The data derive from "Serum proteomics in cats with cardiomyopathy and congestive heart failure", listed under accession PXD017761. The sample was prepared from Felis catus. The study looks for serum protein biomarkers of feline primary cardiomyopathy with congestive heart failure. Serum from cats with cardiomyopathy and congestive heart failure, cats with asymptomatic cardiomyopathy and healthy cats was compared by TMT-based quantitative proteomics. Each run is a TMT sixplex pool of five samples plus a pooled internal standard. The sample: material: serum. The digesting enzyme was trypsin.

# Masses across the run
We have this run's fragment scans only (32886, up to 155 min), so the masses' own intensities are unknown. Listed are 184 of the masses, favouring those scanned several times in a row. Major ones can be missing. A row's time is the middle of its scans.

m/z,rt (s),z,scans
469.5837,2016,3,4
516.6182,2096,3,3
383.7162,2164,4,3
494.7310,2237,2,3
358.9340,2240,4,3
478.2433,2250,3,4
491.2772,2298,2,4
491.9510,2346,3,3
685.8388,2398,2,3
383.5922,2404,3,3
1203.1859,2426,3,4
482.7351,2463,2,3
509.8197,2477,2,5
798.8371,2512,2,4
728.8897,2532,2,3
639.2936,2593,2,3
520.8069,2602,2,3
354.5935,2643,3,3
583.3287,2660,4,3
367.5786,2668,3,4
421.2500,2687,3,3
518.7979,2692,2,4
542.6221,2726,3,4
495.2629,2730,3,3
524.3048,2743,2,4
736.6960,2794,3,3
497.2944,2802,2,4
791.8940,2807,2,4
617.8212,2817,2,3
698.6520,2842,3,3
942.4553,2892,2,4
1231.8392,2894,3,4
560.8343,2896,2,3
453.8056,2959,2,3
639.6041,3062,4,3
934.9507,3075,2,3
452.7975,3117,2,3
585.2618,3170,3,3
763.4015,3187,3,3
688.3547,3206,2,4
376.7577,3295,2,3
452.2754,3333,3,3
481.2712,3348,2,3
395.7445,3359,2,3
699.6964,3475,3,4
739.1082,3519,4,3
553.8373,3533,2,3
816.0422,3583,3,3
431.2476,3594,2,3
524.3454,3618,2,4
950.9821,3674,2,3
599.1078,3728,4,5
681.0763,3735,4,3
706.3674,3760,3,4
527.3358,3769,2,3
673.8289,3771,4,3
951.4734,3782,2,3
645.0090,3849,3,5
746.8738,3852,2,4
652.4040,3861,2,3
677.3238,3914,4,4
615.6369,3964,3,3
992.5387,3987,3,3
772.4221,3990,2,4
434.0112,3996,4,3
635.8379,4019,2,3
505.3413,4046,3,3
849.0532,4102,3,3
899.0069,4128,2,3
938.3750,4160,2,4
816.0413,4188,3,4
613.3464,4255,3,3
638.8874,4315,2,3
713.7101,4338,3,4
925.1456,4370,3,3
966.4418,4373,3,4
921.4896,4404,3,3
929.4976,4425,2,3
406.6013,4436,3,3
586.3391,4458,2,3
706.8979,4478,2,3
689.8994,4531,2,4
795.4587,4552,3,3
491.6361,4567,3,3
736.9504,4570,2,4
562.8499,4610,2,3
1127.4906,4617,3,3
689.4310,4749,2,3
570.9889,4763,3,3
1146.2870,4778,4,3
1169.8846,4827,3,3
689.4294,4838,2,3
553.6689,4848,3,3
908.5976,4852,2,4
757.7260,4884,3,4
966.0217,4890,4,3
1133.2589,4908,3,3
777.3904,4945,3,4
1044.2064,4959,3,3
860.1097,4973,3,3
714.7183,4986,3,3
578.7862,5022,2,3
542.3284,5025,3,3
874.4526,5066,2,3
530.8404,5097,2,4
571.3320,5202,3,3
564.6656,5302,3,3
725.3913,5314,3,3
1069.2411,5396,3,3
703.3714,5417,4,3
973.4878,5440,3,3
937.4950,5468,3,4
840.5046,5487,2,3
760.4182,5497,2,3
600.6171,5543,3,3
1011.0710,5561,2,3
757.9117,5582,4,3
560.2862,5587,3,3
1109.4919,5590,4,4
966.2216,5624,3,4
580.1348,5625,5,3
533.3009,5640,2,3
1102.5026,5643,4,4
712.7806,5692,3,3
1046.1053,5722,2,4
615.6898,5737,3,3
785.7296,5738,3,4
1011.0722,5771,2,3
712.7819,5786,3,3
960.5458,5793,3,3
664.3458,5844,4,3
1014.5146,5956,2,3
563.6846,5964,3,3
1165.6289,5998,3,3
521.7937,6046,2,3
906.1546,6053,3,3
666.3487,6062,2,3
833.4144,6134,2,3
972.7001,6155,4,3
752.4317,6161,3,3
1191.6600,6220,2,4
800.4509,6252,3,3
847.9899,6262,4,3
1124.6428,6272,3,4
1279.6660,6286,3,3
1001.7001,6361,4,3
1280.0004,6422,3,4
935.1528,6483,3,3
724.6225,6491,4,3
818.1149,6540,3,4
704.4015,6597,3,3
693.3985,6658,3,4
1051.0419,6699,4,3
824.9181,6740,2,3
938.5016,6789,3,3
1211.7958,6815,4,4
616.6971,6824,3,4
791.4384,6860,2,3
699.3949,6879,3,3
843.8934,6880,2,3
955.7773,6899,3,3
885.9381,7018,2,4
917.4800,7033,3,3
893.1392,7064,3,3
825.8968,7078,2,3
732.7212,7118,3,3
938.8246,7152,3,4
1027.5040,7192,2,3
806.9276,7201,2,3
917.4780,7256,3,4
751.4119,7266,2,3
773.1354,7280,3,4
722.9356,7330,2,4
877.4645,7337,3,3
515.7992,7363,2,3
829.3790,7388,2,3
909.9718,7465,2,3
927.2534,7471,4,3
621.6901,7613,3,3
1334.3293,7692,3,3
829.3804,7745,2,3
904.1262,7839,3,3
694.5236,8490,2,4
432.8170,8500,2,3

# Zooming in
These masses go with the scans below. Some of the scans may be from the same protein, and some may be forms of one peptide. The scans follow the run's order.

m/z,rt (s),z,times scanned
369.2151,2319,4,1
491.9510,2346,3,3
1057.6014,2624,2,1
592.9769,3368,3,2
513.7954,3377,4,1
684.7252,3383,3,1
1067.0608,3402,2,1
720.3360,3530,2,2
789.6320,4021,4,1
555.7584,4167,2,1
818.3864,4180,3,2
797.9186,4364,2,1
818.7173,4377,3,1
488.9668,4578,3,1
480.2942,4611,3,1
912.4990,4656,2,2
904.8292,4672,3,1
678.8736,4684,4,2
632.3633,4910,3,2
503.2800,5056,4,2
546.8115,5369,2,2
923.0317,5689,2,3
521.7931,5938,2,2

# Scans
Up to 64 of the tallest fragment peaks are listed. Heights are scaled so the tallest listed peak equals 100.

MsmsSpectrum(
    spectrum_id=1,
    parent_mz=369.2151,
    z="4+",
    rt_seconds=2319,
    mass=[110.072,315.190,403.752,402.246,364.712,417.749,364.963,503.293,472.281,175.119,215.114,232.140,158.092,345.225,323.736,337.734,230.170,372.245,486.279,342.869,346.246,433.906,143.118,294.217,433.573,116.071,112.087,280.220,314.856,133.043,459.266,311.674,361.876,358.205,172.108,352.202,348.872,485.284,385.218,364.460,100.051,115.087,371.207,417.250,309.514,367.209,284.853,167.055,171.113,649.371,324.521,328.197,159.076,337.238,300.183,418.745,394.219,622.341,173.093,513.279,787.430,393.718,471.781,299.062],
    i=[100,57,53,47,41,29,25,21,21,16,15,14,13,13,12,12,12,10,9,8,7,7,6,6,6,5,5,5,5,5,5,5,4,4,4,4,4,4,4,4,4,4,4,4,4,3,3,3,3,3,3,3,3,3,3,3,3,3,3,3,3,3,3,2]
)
Matches:
* (+229.16)-K(+229.16)SC(+57.02)HTGLGR	secure
Source protein: Serotransferrin (TF, A0ABI7XZV6)
Peak identities: 175.119 = y1; 232.140 = y2; 345.225 = y3; 402.246 = y4; 503.293 = y5; 294.217 = b1 2+; 337.734 = b2 2+; 417.749 = b3 2+; 486.279 = b4 2+; 324.521 = b4 3+; 358.205 = b5 3+; 158.092 = y1-NH3; 215.114 = y2-NH3; 328.197 = y3-NH3; 385.218 = y4-NH3; 485.284 = y5-H2O; 622.341 = y6-H2O; 311.674 = y6-H2O 2+; 364.712 = parent-H2O 4+; 143.118 = int GL-CO; 159.076 = int TG; 171.113 = int GL; 110.072 = immonium H; 112.087 = immonium R-NH3; 133.043 = immonium C(cam); 230.170 = tag ion; 364.963 = parent-H2O 4+ isotope

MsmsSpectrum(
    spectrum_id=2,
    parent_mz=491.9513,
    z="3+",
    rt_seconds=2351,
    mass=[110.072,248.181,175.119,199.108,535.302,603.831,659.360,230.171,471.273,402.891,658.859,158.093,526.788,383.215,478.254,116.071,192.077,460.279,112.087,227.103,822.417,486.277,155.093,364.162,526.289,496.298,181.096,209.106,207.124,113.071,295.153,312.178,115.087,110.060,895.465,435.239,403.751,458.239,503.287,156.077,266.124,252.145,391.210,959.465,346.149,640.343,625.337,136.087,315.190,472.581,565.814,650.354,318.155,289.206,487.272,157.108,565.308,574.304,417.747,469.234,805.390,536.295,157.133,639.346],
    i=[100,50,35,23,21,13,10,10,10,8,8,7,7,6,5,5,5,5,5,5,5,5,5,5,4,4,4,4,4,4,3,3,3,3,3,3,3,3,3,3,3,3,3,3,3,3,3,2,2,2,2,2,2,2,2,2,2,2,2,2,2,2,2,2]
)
Same neutral mass as scan 1, at another charge. The peaks in common include scan 1's b3 2+, b4 2+, y1 and y5.
Matches:
* (+229.16)-K(+229.16)SC(+57.02)HTGLGR	probable
Source protein: Serotransferrin (TF, A0ABI7XZV6)
Peak identities: 175.119 = y1; 503.287 = y5; 252.145 = y5 2+; 640.343 = y6; 417.747 = b3 2+; 486.277 = b4 2+; 565.308 = b6 2+; 650.354 = b8 2+; 157.108 = y1-H2O; 158.093 = y1-NH3; 110.072 = immonium H; 112.087 = immonium R-NH3; 565.814 = b6 2+ isotope

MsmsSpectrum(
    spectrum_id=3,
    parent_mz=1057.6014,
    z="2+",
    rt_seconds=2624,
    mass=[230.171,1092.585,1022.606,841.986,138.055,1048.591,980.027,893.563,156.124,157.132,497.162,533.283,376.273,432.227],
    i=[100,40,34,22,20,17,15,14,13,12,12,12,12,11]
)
Matches:
* (+229.16)-SDTSK(+229.16)DEC(+57.02)K(+229.16)K(+229.16)	secure
Source protein: Serotransferrin (TF, A0ABI7XZV6)
Peak identities: 376.273 = y1; 893.563 = y3; 1022.606 = y4; 841.986 = y8 2+; 432.227 = b2; 533.283 = b3; 1092.585 = b6; 1048.591 = parent-H2O 2+; 230.171 = tag ion

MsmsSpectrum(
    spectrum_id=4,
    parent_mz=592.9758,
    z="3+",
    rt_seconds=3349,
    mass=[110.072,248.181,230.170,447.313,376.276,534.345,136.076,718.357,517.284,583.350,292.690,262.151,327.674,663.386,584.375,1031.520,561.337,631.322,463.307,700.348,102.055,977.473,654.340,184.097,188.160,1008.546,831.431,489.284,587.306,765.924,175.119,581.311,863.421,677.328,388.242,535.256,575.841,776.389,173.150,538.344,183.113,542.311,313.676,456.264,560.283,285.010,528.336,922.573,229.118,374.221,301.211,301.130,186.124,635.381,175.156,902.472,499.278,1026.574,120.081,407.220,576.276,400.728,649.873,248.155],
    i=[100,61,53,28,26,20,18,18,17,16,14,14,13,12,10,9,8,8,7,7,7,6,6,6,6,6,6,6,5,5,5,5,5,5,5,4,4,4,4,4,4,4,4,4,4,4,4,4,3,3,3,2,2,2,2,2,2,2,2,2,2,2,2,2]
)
Matches:
* (+229.16)-WC(+57.02)TVSNHEASK(+229.16)	secure
Source protein: Serotransferrin (TF, A0ABI7XZV6)
Peak identities: 376.276 = y1; 463.307 = y2; 534.345 = y3; 663.386 = y4; 400.728 = y5 2+; 576.276 = b2; 677.328 = b3; 776.389 = b4; 863.421 = b5; 977.473 = b6; 587.306 = parent-NH3 3+; 102.055 = immonium E; 110.072 = immonium H; 230.170 = tag ion
Likely interfering peptide: (+229.16)-ESGGASLAEYHAK(+229.16) (3+, m/z 593.32): 447.313 = y2; 560.283 = b4; 584.375 = y3; 631.322 = b5; 718.357 = b6; 902.472 = b8; 1031.520 = b9

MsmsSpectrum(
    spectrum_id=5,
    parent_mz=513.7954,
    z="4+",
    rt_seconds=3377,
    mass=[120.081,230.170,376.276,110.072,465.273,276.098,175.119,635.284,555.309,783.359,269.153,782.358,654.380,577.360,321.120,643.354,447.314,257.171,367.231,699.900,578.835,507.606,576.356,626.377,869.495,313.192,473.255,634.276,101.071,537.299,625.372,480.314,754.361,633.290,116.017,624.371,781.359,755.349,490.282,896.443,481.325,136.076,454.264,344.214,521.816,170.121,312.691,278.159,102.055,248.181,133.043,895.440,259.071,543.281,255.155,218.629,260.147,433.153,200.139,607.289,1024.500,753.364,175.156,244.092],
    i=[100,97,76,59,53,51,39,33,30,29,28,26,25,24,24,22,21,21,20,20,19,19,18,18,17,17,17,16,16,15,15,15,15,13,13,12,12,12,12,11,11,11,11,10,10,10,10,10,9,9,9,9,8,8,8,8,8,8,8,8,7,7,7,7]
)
Matches:
* (+229.16)-HSTVLENLPNK(+229.16)ADR	secure
Source protein: Serotransferrin (TF, A0ABI7XZV6)
Peak identities: 175.119 = y1; 465.273 = y6 2+; 521.816 = y7 2+; 578.835 = y8 2+; 643.354 = y9 2+; 699.900 = y10 2+; 367.231 = b1; 454.264 = b2; 555.309 = b3; 278.159 = b3 2+; 654.380 = b4; 218.629 = b2-H2O 2+; 537.299 = b3-H2O; 269.153 = b3-H2O 2+; 102.055 = immonium E; 110.072 = immonium H; 230.170 = tag ion

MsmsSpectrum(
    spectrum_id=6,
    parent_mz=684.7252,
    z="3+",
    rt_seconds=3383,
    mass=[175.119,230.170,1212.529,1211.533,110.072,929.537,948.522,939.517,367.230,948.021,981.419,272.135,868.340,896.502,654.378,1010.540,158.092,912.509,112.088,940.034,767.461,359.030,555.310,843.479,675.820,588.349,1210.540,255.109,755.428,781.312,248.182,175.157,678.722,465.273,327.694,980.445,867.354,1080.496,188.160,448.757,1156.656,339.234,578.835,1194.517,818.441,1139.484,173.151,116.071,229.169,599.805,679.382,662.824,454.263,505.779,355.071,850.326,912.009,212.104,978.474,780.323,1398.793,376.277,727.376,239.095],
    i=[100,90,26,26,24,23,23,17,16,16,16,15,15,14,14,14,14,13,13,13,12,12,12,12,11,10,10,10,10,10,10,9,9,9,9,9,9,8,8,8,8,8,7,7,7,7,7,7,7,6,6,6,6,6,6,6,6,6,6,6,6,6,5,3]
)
The same neutral mass as scan 5, in a different charge state and at about the same time. Recurring here: that scan's b1, b2, b3, b4, y1, y6 2+ and y8 2+.
Matches:
* (+229.16)-HSTVLENLPNK(+229.16)ADR	secure
Source protein: Serotransferrin (TF, A0ABI7XZV6)
Peak identities: 175.119 = y1; 929.537 = y6; 465.273 = y6 2+; 1156.656 = y8; 578.835 = y8 2+; 1398.793 = y10; 843.479 = y13 2+; 367.230 = b1; 454.263 = b2; 555.310 = b3; 654.378 = b4; 327.694 = b4 2+; 767.461 = b5; 896.502 = b6; 448.757 = b6 2+; 1010.540 = b7; 505.779 = b7 2+; 939.517 = b13 2+; 158.092 = y1-NH3; 272.135 = y2-H2O; 912.509 = y6-NH3; 339.234 = a1; 678.722 = parent-H2O 3+; 212.104 = int PN; 755.428 = int PNK(+229.16)AD; 110.072 = immonium H; 112.088 = immonium R-NH3; 230.170 = tag ion

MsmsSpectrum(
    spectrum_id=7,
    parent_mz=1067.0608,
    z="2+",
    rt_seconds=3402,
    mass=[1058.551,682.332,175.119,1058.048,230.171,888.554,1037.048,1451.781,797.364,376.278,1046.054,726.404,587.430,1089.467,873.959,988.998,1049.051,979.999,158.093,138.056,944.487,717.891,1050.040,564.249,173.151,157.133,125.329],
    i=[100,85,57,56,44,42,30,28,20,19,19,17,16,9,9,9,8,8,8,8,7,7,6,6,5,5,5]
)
Matches:
* (+229.16)-K(+229.16)SVDRYEDC(+57.02)YLAR	secure
Source protein: Serotransferrin (TF, A0ABI7XZV6)
Peak identities: 175.119 = y1; 682.332 = y5; 797.364 = y6; 1089.467 = y8; 587.430 = b1; 888.554 = b4; 1451.781 = b8; 726.404 = b8 2+; 944.487 = b11 2+; 979.999 = b12 2+; 158.093 = y1-NH3; 717.891 = b8-NH3 2+; 1058.048 = parent-H2O 2+; 1058.551 = parent-NH3 2+; 230.171 = tag ion

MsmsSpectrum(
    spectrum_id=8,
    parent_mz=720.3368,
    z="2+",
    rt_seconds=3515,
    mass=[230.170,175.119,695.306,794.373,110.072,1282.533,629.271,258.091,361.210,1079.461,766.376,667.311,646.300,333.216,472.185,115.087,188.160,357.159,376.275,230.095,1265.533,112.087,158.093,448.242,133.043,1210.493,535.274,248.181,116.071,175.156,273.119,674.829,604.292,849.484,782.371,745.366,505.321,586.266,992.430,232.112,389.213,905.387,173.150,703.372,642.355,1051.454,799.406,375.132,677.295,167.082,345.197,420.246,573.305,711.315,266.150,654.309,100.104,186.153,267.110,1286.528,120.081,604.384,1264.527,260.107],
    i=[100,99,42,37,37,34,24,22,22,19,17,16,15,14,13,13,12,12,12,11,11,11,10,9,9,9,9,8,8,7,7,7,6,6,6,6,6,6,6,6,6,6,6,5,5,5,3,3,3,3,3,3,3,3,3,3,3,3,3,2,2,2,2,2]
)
Matches:
* (+229.16)-MSSC(+57.02)VPC(+57.02)VDR	secure
Source protein: Serotransferrin (TF, A0ABI7XZV6)
Peak identities: 175.119 = y1; 389.213 = y3; 646.300 = y5; 745.366 = y6; 905.387 = y7; 992.430 = y8; 1079.461 = y9; 361.210 = b1; 448.242 = b2; 535.274 = b3; 695.306 = b4; 794.373 = b5; 1051.454 = b7; 158.093 = y1-NH3; 273.119 = y2-NH3; 629.271 = y5-NH3; 677.295 = b4-H2O; 333.216 = a1; 420.246 = a2; 667.311 = a4; 766.376 = a5; 230.095 = int PC(+57.02)-CO; 232.112 = int C(+57.02)V-CO; 258.091 = int PC(+57.02); 260.107 = int C(+57.02)V; 357.159 = int C(+57.02)VP; 375.132 = int C(+57.02)VD; 472.185 = int PC(+57.02)VD; 112.087 = immonium R-NH3; 133.043 = immonium C(cam); 230.170 = tag ion

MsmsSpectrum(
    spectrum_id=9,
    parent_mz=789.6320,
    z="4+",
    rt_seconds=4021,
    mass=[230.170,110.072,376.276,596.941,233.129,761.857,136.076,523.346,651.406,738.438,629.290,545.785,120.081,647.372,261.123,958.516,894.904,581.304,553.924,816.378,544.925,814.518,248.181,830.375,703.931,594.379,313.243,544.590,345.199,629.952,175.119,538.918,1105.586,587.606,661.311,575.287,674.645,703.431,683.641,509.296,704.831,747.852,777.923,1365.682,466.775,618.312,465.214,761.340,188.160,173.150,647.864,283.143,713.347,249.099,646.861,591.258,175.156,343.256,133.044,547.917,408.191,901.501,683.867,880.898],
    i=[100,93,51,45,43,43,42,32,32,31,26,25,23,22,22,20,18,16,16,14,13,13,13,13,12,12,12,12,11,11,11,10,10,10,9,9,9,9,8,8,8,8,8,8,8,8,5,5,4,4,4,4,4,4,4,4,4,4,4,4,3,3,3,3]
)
Matches:
* (+229.16)-DTEK(+229.16)C(+57.02)AC(+57.02)SNHEPYFGYSGAFK(+229.16)	probable
Source protein: Serotransferrin (TF, A0ABI7XZV6)
Peak identities: 376.276 = y1; 523.346 = y2; 594.379 = y3; 651.406 = y4; 738.438 = y5; 901.501 = y6; 958.516 = y7; 1105.586 = y8; 1365.682 = y10; 345.199 = b1; 575.287 = b3; 466.775 = b4 2+; 629.952 = b12 3+; 408.191 = int PYF; 465.214 = int PYFG; 110.072 = immonium H; 120.081 = immonium F; 133.044 = immonium C(cam); 136.076 = immonium Y; 230.170 = tag ion

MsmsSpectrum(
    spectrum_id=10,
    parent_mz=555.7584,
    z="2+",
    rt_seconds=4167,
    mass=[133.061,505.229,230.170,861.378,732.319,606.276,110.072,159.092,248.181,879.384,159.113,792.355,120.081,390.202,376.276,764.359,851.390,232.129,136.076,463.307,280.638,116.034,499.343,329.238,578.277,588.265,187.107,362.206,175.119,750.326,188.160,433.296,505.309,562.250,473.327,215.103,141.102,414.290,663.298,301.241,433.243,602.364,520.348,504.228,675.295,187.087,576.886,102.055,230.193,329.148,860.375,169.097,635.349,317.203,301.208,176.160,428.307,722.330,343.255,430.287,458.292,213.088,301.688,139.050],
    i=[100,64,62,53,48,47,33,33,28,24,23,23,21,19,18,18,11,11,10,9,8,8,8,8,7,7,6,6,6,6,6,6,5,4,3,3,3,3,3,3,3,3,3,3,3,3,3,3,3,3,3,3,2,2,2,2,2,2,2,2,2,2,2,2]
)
Matches:
* (+229.16)-C(+57.02)DTWSVN	secure
Source protein: Serotransferrin (TF, A0ABI7XZV6)
Peak identities: 133.061 = y1; 232.129 = y2; 390.202 = b1; 505.229 = b2; 606.276 = b3; 792.355 = b4; 879.384 = b5; 116.034 = y1-NH3; 215.103 = y2-NH3; 588.265 = b3-H2O; 861.378 = b5-H2O; 362.206 = a1; 578.277 = a3; 764.359 = a4; 851.390 = a5; 159.113 = int SV-CO; 169.097 = int SV-H2O; 187.107 = int SV; 159.092 = immonium W; 230.170 = tag ion

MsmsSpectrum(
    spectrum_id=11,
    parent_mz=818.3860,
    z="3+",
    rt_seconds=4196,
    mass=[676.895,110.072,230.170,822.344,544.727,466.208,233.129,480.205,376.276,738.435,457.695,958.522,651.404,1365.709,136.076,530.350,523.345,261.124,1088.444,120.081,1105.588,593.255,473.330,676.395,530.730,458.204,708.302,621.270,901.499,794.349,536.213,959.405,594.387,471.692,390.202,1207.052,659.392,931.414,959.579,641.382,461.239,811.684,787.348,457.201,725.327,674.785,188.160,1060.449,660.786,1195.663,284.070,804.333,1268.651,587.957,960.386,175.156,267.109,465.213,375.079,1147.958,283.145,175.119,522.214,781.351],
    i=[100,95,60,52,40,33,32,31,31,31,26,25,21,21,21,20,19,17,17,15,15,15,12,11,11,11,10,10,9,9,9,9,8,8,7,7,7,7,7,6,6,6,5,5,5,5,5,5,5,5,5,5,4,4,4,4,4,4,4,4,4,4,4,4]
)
Compared with scan 9, the neutral mass is about 702.36 Da lighter. The peaks in common include that scan's y2, y3, y4, y5, y6, y7, y8 and y10.
Matches:
* (+229.16)-C(+57.02)AC(+57.02)SNHEPYFGYSGAFK(+229.16)	secure
Source protein: Serotransferrin (TF, A0ABI7XZV6)
Peak identities: 376.276 = y1; 523.345 = y2; 594.387 = y3; 651.404 = y4; 738.435 = y5; 901.499 = y6; 958.522 = y7; 1105.588 = y8; 1268.651 = y9; 1365.709 = y10; 390.202 = b1; 461.239 = b2; 621.270 = b3; 708.302 = b4; 822.344 = b5; 959.405 = b6; 480.205 = b6 2+; 1088.444 = b7; 544.727 = b7 2+; 593.255 = b8 2+; 674.785 = b9 2+; 804.333 = b5-H2O; 471.692 = b6-NH3 2+; 536.213 = b7-NH3 2+; 794.349 = a5; 931.414 = a6; 1060.449 = a7; 233.129 = int PY-CO; 261.124 = int PY; 267.109 = int HE; 465.213 = int PYFG; 110.072 = immonium H; 120.081 = immonium F; 136.076 = immonium Y; 230.170 = tag ion

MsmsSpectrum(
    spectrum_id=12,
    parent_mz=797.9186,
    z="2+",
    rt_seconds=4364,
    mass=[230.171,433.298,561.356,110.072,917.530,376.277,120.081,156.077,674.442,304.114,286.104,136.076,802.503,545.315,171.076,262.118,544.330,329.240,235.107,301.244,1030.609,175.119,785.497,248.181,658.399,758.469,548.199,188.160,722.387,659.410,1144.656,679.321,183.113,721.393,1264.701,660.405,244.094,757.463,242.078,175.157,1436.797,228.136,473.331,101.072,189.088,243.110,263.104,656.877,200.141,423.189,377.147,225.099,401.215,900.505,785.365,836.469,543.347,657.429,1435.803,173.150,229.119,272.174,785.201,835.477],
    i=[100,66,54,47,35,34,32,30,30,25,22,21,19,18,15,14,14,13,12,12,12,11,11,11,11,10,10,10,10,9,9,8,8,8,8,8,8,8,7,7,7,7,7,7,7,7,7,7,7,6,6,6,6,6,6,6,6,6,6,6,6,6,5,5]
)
Matches:
* TSDFNLDQLQGK(+229.16)	secure
Source protein: Serotransferrin (TF, A0ABI7XZV6)
Peak identities: 376.277 = y1; 433.298 = y2; 561.356 = y3; 674.442 = y4; 802.503 = y5; 917.530 = y6; 1030.609 = y7; 1144.656 = y8; 189.088 = b2; 304.114 = b3; 543.347 = y3-H2O; 544.330 = y3-NH3; 900.505 = y6-NH3; 171.076 = b2-H2O; 286.104 = b3-H2O; 548.199 = b5-NH3; 200.141 = int NL-CO; 228.136 = int NL; 229.119 = int LD; 235.107 = int DF-CO; 244.094 = int DQ; 262.118 = int FN; 263.104 = int DF; 377.147 = int DFN; 101.072 = immonium Q; 120.081 = immonium F; 230.171 = tag ion

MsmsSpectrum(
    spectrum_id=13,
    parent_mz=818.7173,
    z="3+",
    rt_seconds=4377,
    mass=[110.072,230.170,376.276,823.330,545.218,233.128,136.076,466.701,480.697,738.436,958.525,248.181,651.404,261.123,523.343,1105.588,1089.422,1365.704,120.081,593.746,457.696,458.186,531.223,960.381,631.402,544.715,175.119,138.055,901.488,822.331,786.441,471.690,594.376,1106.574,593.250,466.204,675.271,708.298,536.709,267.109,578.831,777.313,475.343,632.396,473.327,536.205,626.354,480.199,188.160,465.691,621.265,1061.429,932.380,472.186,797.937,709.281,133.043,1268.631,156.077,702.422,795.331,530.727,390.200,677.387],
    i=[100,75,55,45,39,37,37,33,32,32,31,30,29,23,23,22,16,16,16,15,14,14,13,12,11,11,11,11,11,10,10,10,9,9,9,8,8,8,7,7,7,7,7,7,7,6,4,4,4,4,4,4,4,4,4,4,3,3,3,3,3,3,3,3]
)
Against scan 11, the neutral mass is about 0.99 Da heavier. Shared peaks include scan 11's y3, y4, y5, y6, y7, y8, y9 and y10. Moved by the same mass, divided by the ion's charge: that scan's b5 to 823.330, b6 to 960.381, b6 2+ to 480.697, b7 to 1089.422, b7 2+ to 545.218.
Matches:
* (+229.16)-C(+57.02)AC(+57.02)SN(+0.98)HEPYFGYSGAFK(+229.16)	secure
Source protein: Serotransferrin (TF, A0ABI7XZV6)
Peak identities: 376.276 = y1; 523.343 = y2; 594.376 = y3; 651.404 = y4; 738.436 = y5; 901.488 = y6; 958.525 = y7; 1105.588 = y8; 1268.631 = y9; 1365.704 = y10; 390.200 = b1; 621.265 = b3; 708.298 = b4; 823.330 = b5; 960.381 = b6; 480.697 = b6 2+; 1089.422 = b7; 545.218 = b7 2+; 593.746 = b8 2+; 675.271 = b9 2+; 777.313 = b11 2+; 471.690 = b6-H2O 2+; 472.186 = b6-NH3 2+; 536.205 = b7-H2O 2+; 536.709 = b7-NH3 2+; 795.331 = a5; 1061.429 = a7; 233.128 = int PY-CO; 261.123 = int PY; 267.109 = int HE; 531.223 = int YFGY; 110.072 = immonium H; 120.081 = immonium F; 133.043 = immonium C(cam); 136.076 = immonium Y; 230.170 = tag ion

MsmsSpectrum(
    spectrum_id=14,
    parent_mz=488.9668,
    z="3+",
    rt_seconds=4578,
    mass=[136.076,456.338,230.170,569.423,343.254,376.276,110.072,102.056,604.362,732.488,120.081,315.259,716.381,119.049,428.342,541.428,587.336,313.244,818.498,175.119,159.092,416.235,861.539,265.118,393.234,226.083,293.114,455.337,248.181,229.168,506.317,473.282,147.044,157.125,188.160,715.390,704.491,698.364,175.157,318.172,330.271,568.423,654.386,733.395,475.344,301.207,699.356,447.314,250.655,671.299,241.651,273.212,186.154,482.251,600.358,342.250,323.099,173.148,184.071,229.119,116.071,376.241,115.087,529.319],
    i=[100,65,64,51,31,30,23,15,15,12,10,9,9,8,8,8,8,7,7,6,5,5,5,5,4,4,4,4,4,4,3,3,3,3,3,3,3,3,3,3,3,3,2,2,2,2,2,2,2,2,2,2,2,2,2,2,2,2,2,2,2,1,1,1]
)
Matches:
* (+229.16)-LLIYENNK(+229.16)	secure
Source protein: Ig lambda variable (A0A291NH73)
Peak identities: 376.276 = y1; 604.362 = y3; 343.254 = b1; 456.338 = b2; 569.423 = b3; 732.488 = b4; 587.336 = y3-NH3; 715.390 = y4-H2O; 716.381 = y4-NH3; 315.259 = a1; 428.342 = a2; 541.428 = a3; 704.491 = a4; 265.118 = int YE-CO; 293.114 = int YE; 102.056 = immonium E; 136.076 = immonium Y; 230.170 = tag ion

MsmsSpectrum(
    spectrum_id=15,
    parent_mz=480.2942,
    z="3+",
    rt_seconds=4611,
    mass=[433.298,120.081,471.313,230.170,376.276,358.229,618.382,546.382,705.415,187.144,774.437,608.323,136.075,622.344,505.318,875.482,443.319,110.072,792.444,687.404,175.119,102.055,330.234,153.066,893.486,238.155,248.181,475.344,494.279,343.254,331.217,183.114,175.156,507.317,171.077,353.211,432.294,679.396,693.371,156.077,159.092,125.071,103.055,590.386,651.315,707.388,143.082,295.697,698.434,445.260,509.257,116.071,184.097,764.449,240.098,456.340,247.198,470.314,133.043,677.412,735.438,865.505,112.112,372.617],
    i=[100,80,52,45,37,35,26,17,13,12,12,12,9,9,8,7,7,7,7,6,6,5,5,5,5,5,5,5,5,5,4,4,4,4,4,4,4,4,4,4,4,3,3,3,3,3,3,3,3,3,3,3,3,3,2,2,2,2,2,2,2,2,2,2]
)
Matches:
* (+229.16)-QLFSSTLGK(+229.16)	secure
Source protein: Serotransferrin (TF, A0ABI7XZV6)
Peak identities: 376.276 = y1; 433.298 = y2; 546.382 = y3; 358.229 = b1; 471.313 = b2; 618.382 = b3; 705.415 = b4; 792.444 = b5; 893.486 = b6; 687.404 = b4-H2O; 774.437 = b5-H2O; 875.482 = b6-H2O; 330.234 = a1; 443.319 = a2; 590.386 = a3; 764.449 = a5; 120.081 = immonium F; 230.170 = tag ion

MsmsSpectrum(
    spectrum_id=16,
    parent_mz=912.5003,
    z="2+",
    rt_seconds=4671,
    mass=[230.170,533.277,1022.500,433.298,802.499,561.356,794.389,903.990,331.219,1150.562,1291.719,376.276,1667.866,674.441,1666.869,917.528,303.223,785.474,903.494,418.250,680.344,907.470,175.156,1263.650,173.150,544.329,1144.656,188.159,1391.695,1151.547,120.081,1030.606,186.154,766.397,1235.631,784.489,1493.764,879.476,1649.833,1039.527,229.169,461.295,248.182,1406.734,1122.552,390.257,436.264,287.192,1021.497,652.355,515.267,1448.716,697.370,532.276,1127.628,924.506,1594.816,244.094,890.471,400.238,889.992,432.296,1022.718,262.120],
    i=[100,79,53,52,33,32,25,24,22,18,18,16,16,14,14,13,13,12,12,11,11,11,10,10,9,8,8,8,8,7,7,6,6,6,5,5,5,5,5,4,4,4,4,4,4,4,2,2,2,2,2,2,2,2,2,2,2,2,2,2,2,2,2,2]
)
Against scan 12, the neutral mass is about 229.16 Da heavier. Shared peaks include that scan's y1, y2, y3, y4, y5, y6, y7 and y8. Moved by the same mass: scan 12's b2 to 418.250, b3 to 533.277.
Matches:
* (+229.16)-TSDFNLDQLQGK(+229.16)	secure
Source protein: Serotransferrin (TF, A0ABI7XZV6)
Peak identities: 376.276 = y1; 433.298 = y2; 561.356 = y3; 674.441 = y4; 802.499 = y5; 917.528 = y6; 1030.606 = y7; 1144.656 = y8; 1291.719 = y9; 1406.734 = y10; 1493.764 = y11; 331.219 = b1; 418.250 = b2; 533.277 = b3; 680.344 = b4; 794.389 = b5; 907.470 = b6; 1022.500 = b7; 1150.562 = b8; 1263.650 = b9; 1391.695 = b10; 1448.716 = b11; 544.329 = y3-NH3; 785.474 = y5-NH3; 1127.628 = y8-NH3; 400.238 = b2-H2O; 515.267 = b3-H2O; 303.223 = a1; 390.257 = a2; 652.355 = a4; 766.397 = a5; 879.476 = a6; 903.494 = parent-H2O 2+; 903.990 = parent-NH3 2+; 244.094 = int DQ; 262.120 = int FN; 120.081 = immonium F; 230.170 = tag ion

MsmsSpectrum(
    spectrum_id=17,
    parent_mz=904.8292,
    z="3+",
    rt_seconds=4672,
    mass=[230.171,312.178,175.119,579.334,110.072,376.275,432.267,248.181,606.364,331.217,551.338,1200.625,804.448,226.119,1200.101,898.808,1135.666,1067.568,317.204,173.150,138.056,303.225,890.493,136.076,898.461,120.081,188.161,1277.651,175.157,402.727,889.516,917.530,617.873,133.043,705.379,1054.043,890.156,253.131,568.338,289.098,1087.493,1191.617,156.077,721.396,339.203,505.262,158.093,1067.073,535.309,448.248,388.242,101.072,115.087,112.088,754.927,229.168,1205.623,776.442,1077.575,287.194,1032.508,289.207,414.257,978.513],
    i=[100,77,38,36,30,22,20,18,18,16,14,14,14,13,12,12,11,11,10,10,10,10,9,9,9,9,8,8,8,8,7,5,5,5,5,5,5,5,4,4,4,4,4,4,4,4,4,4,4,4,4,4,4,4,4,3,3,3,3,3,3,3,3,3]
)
Matches:
* (+229.16)-TTFPQLC(+57.02)QLC(+57.02)VGK(+229.16)DTEK(+229.16)	secure
Source protein: Serotransferrin (TF, A0ABI7XZV6)
Peak identities: 376.275 = y1; 606.364 = y3; 721.396 = y4; 1135.666 = y6; 568.338 = y6 2+; 617.873 = y7 2+; 898.461 = y11 2+; 1067.568 = y14 2+; 1191.617 = y16 2+; 331.217 = b1; 432.267 = b2; 579.334 = b3; 804.448 = b5; 917.530 = b6; 1077.575 = b7; 1205.623 = b8; 1054.043 = b14 2+; 414.257 = b2-H2O; 303.225 = a1; 551.338 = a3; 898.808 = parent-H2O 3+; 339.203 = int PQL; 101.072 = immonium Q; 120.081 = immonium F; 133.043 = immonium C(cam); 230.171 = tag ion

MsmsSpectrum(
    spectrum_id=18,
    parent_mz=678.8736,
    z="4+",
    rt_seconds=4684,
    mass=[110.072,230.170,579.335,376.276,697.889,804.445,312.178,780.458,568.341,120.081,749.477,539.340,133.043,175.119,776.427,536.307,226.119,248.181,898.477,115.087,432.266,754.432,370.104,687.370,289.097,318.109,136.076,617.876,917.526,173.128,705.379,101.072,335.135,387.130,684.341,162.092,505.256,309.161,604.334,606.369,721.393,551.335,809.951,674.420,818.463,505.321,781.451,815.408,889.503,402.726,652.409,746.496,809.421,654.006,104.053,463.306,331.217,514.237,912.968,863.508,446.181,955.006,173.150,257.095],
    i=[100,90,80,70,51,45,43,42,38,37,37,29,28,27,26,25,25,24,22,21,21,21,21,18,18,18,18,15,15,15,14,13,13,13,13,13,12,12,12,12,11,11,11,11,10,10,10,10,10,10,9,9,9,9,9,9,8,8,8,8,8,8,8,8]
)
Same neutral mass as scan 17, in a different charge state and at about the same time. Recurring here: scan 17's b5, b6, y1, y3, y4, y6 2+, y7 2+ and y11 2+.
Matches:
* (+229.16)-TTFPQLC(+57.02)QLC(+57.02)VGK(+229.16)DTEK(+229.16)	secure
Source protein: Serotransferrin (TF, A0ABI7XZV6)
Peak identities: 376.276 = y1; 505.321 = y2; 606.369 = y3; 721.393 = y4; 568.341 = y6 2+; 617.876 = y7 2+; 697.889 = y8 2+; 754.432 = y9 2+; 818.463 = y10 2+; 898.477 = y11 2+; 331.217 = b1; 432.266 = b2; 579.335 = b3; 804.445 = b5; 917.526 = b6; 809.951 = y10-NH3 2+; 551.335 = a3; 101.072 = immonium Q; 120.081 = immonium F; 133.043 = immonium C(cam); 230.170 = tag ion
Likely interfering peptide: (+229.16)-SMGVTALFDK(+229.16)DSNMAGISDHR (4+, m/z 678.35): 175.119 = y1; 312.178 = y2; 514.237 = y4; 604.334 = b4; 684.341 = y6; 705.379 = b5; 889.503 = b7

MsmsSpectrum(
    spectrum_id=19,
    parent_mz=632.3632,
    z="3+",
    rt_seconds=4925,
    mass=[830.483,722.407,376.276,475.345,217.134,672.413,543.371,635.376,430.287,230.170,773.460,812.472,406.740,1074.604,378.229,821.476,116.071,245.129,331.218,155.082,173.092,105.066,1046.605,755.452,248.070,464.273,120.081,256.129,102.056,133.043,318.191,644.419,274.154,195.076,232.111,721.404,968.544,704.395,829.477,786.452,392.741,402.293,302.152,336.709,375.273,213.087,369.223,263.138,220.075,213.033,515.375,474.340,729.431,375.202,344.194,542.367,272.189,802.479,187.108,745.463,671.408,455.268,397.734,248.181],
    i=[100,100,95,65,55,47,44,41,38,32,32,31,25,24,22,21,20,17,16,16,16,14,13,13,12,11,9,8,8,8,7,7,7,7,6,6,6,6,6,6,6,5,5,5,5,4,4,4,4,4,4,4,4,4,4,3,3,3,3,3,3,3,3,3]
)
Matches:
* (+229.16)-TVLETGPFVSC(+57.02)VK(+229.16)	secure
Source protein: Serotransferrin (TF, A0ABI7XZV6)
Peak identities: 376.276 = y1; 475.345 = y2; 635.376 = y3; 318.191 = y3 2+; 722.407 = y4; 821.476 = y5; 968.544 = y6; 331.218 = b1; 430.287 = b2; 543.371 = b3; 672.413 = b4; 773.460 = b5; 830.483 = b6; 1074.604 = b8; 704.395 = y4-H2O; 755.452 = b5-H2O; 812.472 = b6-H2O; 402.293 = a2; 515.375 = a3; 644.419 = a4; 745.463 = a5; 1046.605 = a8; 155.082 = int GP; 187.108 = int VS; 217.134 = int PF-CO; 220.075 = int SC(+57.02)-CO; 245.129 = int PF; 248.070 = int SC(+57.02); 256.129 = int TGP; 302.152 = int GPF; 102.056 = immonium E; 120.081 = immonium F; 133.043 = immonium C(cam); 230.170 = tag ion

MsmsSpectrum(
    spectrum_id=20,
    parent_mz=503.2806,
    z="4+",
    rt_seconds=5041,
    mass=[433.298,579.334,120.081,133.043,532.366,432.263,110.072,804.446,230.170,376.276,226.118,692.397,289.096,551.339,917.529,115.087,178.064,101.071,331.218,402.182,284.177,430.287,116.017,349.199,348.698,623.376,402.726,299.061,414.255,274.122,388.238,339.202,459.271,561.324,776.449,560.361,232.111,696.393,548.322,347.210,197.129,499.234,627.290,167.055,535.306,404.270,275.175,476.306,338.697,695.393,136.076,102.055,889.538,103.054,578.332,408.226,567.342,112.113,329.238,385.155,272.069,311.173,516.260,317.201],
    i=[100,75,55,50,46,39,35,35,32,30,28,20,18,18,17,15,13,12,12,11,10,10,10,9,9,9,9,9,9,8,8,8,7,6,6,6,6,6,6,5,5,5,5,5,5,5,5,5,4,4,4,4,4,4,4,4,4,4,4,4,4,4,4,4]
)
Relative to scan 18, the neutral mass is about 702.37 Da lighter. Shared peaks include that scan's b1, b2, b3, b5, b6 and y1.
Matches:
* (+229.16)-TTFPQLC(+57.02)QLC(+57.02)VGK(+229.16)	secure
Source protein: Serotransferrin (TF, A0ABI7XZV6)
Peak identities: 376.276 = y1; 433.298 = y2; 532.366 = y3; 692.397 = y4; 331.218 = b1; 432.263 = b2; 579.334 = b3; 804.446 = b5; 917.529 = b6; 414.255 = b2-H2O; 561.324 = b3-H2O; 404.270 = a2; 551.339 = a3; 776.449 = a5; 889.538 = a6; 226.118 = int PQ; 274.122 = int LC(+57.02); 289.096 = int C(+57.02)Q; 339.202 = int PQL; 402.182 = int QLC(+57.02); 499.234 = int PQLC(+57.02); 627.290 = int PQLC(+57.02)Q; 101.071 = immonium Q; 120.081 = immonium F; 133.043 = immonium C(cam); 230.170 = tag ion

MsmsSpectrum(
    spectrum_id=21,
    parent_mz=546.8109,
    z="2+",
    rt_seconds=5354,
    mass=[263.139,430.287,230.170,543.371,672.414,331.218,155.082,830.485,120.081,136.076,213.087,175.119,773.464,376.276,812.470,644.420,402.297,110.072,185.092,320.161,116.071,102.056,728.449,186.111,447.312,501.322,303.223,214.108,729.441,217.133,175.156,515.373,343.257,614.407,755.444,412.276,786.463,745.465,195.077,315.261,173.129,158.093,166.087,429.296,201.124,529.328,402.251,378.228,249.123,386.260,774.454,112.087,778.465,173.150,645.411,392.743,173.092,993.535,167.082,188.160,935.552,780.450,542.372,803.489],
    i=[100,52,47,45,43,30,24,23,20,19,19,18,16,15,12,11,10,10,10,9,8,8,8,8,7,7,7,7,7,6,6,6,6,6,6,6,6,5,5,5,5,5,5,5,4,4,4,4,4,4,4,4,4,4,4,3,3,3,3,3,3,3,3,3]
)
Relative to scan 19, this peptide measures about 802.46 Da lighter. The peaks in common include that scan's b1, b2, b3, b4, b5 and b6. Shifted by that mass: scan 19's y6 to 166.087 (y1 here).
Matches:
* (+229.16)-TVLETGPF	secure
Source protein: Serotransferrin (TF, A0ABI7XZV6)
Peak identities: 166.087 = y1; 263.139 = y2; 320.161 = y3; 331.218 = b1; 430.287 = b2; 543.371 = b3; 672.414 = b4; 773.464 = b5; 830.485 = b6; 412.276 = b2-H2O; 755.444 = b5-H2O; 812.470 = b6-H2O; 303.223 = a1; 515.373 = a3; 644.420 = a4; 745.465 = a5; 155.082 = int GP; 102.056 = immonium E; 120.081 = immonium F; 230.170 = tag ion

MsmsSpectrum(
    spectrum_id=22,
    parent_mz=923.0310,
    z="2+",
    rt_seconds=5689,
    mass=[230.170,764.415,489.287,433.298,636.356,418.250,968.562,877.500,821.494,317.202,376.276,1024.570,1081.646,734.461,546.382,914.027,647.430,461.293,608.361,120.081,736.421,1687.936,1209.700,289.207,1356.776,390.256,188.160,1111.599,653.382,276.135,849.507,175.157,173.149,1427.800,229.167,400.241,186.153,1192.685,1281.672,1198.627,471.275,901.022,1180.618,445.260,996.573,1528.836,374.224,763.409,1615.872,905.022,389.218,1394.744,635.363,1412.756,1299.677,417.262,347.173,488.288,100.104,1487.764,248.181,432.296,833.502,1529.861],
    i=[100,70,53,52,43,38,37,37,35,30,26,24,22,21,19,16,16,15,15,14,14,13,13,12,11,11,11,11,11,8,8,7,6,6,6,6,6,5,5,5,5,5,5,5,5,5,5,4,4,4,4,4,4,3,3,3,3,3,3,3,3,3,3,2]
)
Against scan 15, this peptide measures about 406.19 Da heavier. Shared peaks include that scan's y1, y2 and y3. Moved by the same mass: scan 15's b1 to 764.415 (b5 here), b2 to 877.500 (b6 here), b3 to 1024.570 (b7 here), b4 to 1111.599 (b8 here), b5 to 1198.627 (b9 here).
Matches:
* (+229.16)-STAFQLFSSTLGK(+229.16)	secure
Source protein: Serotransferrin (TF, A0ABI7XZV6)
Peak identities: 376.276 = y1; 433.298 = y2; 546.382 = y3; 647.430 = y4; 734.461 = y5; 821.494 = y6; 968.562 = y7; 1081.646 = y8; 1209.700 = y9; 1356.776 = y10; 1427.800 = y11; 317.202 = b1; 418.250 = b2; 489.287 = b3; 636.356 = b4; 764.415 = b5; 877.500 = b6; 1024.570 = b7; 1111.599 = b8; 1198.627 = b9; 1299.677 = b10; 1412.756 = b11; 1192.685 = y9-NH3; 400.241 = b2-H2O; 471.275 = b3-H2O; 1180.618 = b9-H2O; 1281.672 = b10-H2O; 1394.744 = b11-H2O; 289.207 = a1; 390.256 = a2; 461.293 = a3; 608.361 = a4; 736.421 = a5; 849.507 = a6; 996.573 = a7; 914.027 = parent-H2O 2+; 276.135 = int FQ; 347.173 = int AFQ; 389.218 = int FQL; 120.081 = immonium F; 230.170 = tag ion

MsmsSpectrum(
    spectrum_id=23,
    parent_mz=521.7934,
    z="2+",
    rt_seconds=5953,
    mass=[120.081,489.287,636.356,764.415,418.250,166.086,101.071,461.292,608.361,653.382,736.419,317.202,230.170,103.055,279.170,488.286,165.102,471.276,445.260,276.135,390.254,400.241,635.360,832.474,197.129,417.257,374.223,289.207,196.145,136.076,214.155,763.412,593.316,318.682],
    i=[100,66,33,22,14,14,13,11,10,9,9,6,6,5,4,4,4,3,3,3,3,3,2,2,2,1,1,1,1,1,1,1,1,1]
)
Relative to scan 22, this peptide measures about 802.48 Da lighter. Shared peaks include scan 22's b1, b2, b3, b4 and b5. Moved by the same mass: that scan's y7 to 166.086 (y1 here), y8 to 279.170 (y2 here).
Matches:
* (+229.16)-STAFQLF	secure
Source protein: Serotransferrin (TF, A0ABI7XZV6)
Peak identities: 166.086 = y1; 279.170 = y2; 317.202 = b1; 418.250 = b2; 489.287 = b3; 636.356 = b4; 764.415 = b5; 400.241 = b2-H2O; 471.276 = b3-H2O; 289.207 = a1; 390.254 = a2; 461.292 = a3; 608.361 = a4; 736.419 = a5; 276.135 = int FQ; 101.071 = immonium Q; 120.081 = immonium F; 230.170 = tag ion

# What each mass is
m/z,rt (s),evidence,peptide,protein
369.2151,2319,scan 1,(+229.16)-K(+229.16)SC(+57.02)HTGLGR,Serotransferrin (A0ABI7XZV6)
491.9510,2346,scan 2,(+229.16)-K(+229.16)SC(+57.02)HTGLGR,Serotransferrin (A0ABI7XZV6)
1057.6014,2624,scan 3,(+229.16)-SDTSK(+229.16)DEC(+57.02)K(+229.16)K(+229.16),Serotransferrin (A0ABI7XZV6)
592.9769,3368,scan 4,(+229.16)-WC(+57.02)TVSNHEASK(+229.16),Serotransferrin (A0ABI7XZV6)
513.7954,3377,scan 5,(+229.16)-HSTVLENLPNK(+229.16)ADR,Serotransferrin (A0ABI7XZV6)
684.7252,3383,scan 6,(+229.16)-HSTVLENLPNK(+229.16)ADR,Serotransferrin (A0ABI7XZV6)
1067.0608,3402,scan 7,(+229.16)-K(+229.16)SVDRYEDC(+57.02)YLAR,Serotransferrin (A0ABI7XZV6)
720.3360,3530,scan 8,(+229.16)-MSSC(+57.02)VPC(+57.02)VDR,Serotransferrin (A0ABI7XZV6)
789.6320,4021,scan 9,(+229.16)-DTEK(+229.16)C(+57.02)AC(+57.02)SNHEPYFGYSGAFK(+229.16),Serotransferrin (A0ABI7XZV6)
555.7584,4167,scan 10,(+229.16)-C(+57.02)DTWSVN,Serotransferrin (A0ABI7XZV6)
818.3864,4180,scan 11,(+229.16)-C(+57.02)AC(+57.02)SNHEPYFGYSGAFK(+229.16),Serotransferrin (A0ABI7XZV6)
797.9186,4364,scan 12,TSDFNLDQLQGK(+229.16),Serotransferrin (A0ABI7XZV6)
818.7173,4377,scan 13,(+229.16)-C(+57.02)AC(+57.02)SN(+0.98)HEPYFGYSGAFK(+229.16),Serotransferrin (A0ABI7XZV6)
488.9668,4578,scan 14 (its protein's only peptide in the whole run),(+229.16)-LLIYENNK(+229.16),Ig lambda variable (A0A291NH73) (rests on one peptide)
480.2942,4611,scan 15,(+229.16)-QLFSSTLGK(+229.16),Serotransferrin (A0ABI7XZV6)
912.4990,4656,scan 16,(+229.16)-TSDFNLDQLQGK(+229.16),Serotransferrin (A0ABI7XZV6)
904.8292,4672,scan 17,(+229.16)-TTFPQLC(+57.02)QLC(+57.02)VGK(+229.16)DTEK(+229.16),Serotransferrin (A0ABI7XZV6)
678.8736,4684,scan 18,(+229.16)-TTFPQLC(+57.02)QLC(+57.02)VGK(+229.16)DTEK(+229.16),Serotransferrin (A0ABI7XZV6)
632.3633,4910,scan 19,(+229.16)-TVLETGPFVSC(+57.02)VK(+229.16),Serotransferrin (A0ABI7XZV6)
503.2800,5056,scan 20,(+229.16)-TTFPQLC(+57.02)QLC(+57.02)VGK(+229.16),Serotransferrin (A0ABI7XZV6)
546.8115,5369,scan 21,(+229.16)-TVLETGPF,Serotransferrin (A0ABI7XZV6)
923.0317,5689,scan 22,(+229.16)-STAFQLFSSTLGK(+229.16),Serotransferrin (A0ABI7XZV6)
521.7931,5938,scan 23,(+229.16)-STAFQLF,Serotransferrin (A0ABI7XZV6)

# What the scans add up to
- Scans 1, 2, 3, 4, 5, 6, 7, 8, 9, 10, 11, 12, 13, 15, 16, 17, 18, 19, 20, 21, 22 and 23: 17 peptides of Serotransferrin (TF, A0ABI7XZV6). These scans cover residues 28-38, 48-60, 123-143, 174-217, 231-244, 257-269, 303-315, 356-365 and 379-385 of its 708 residues.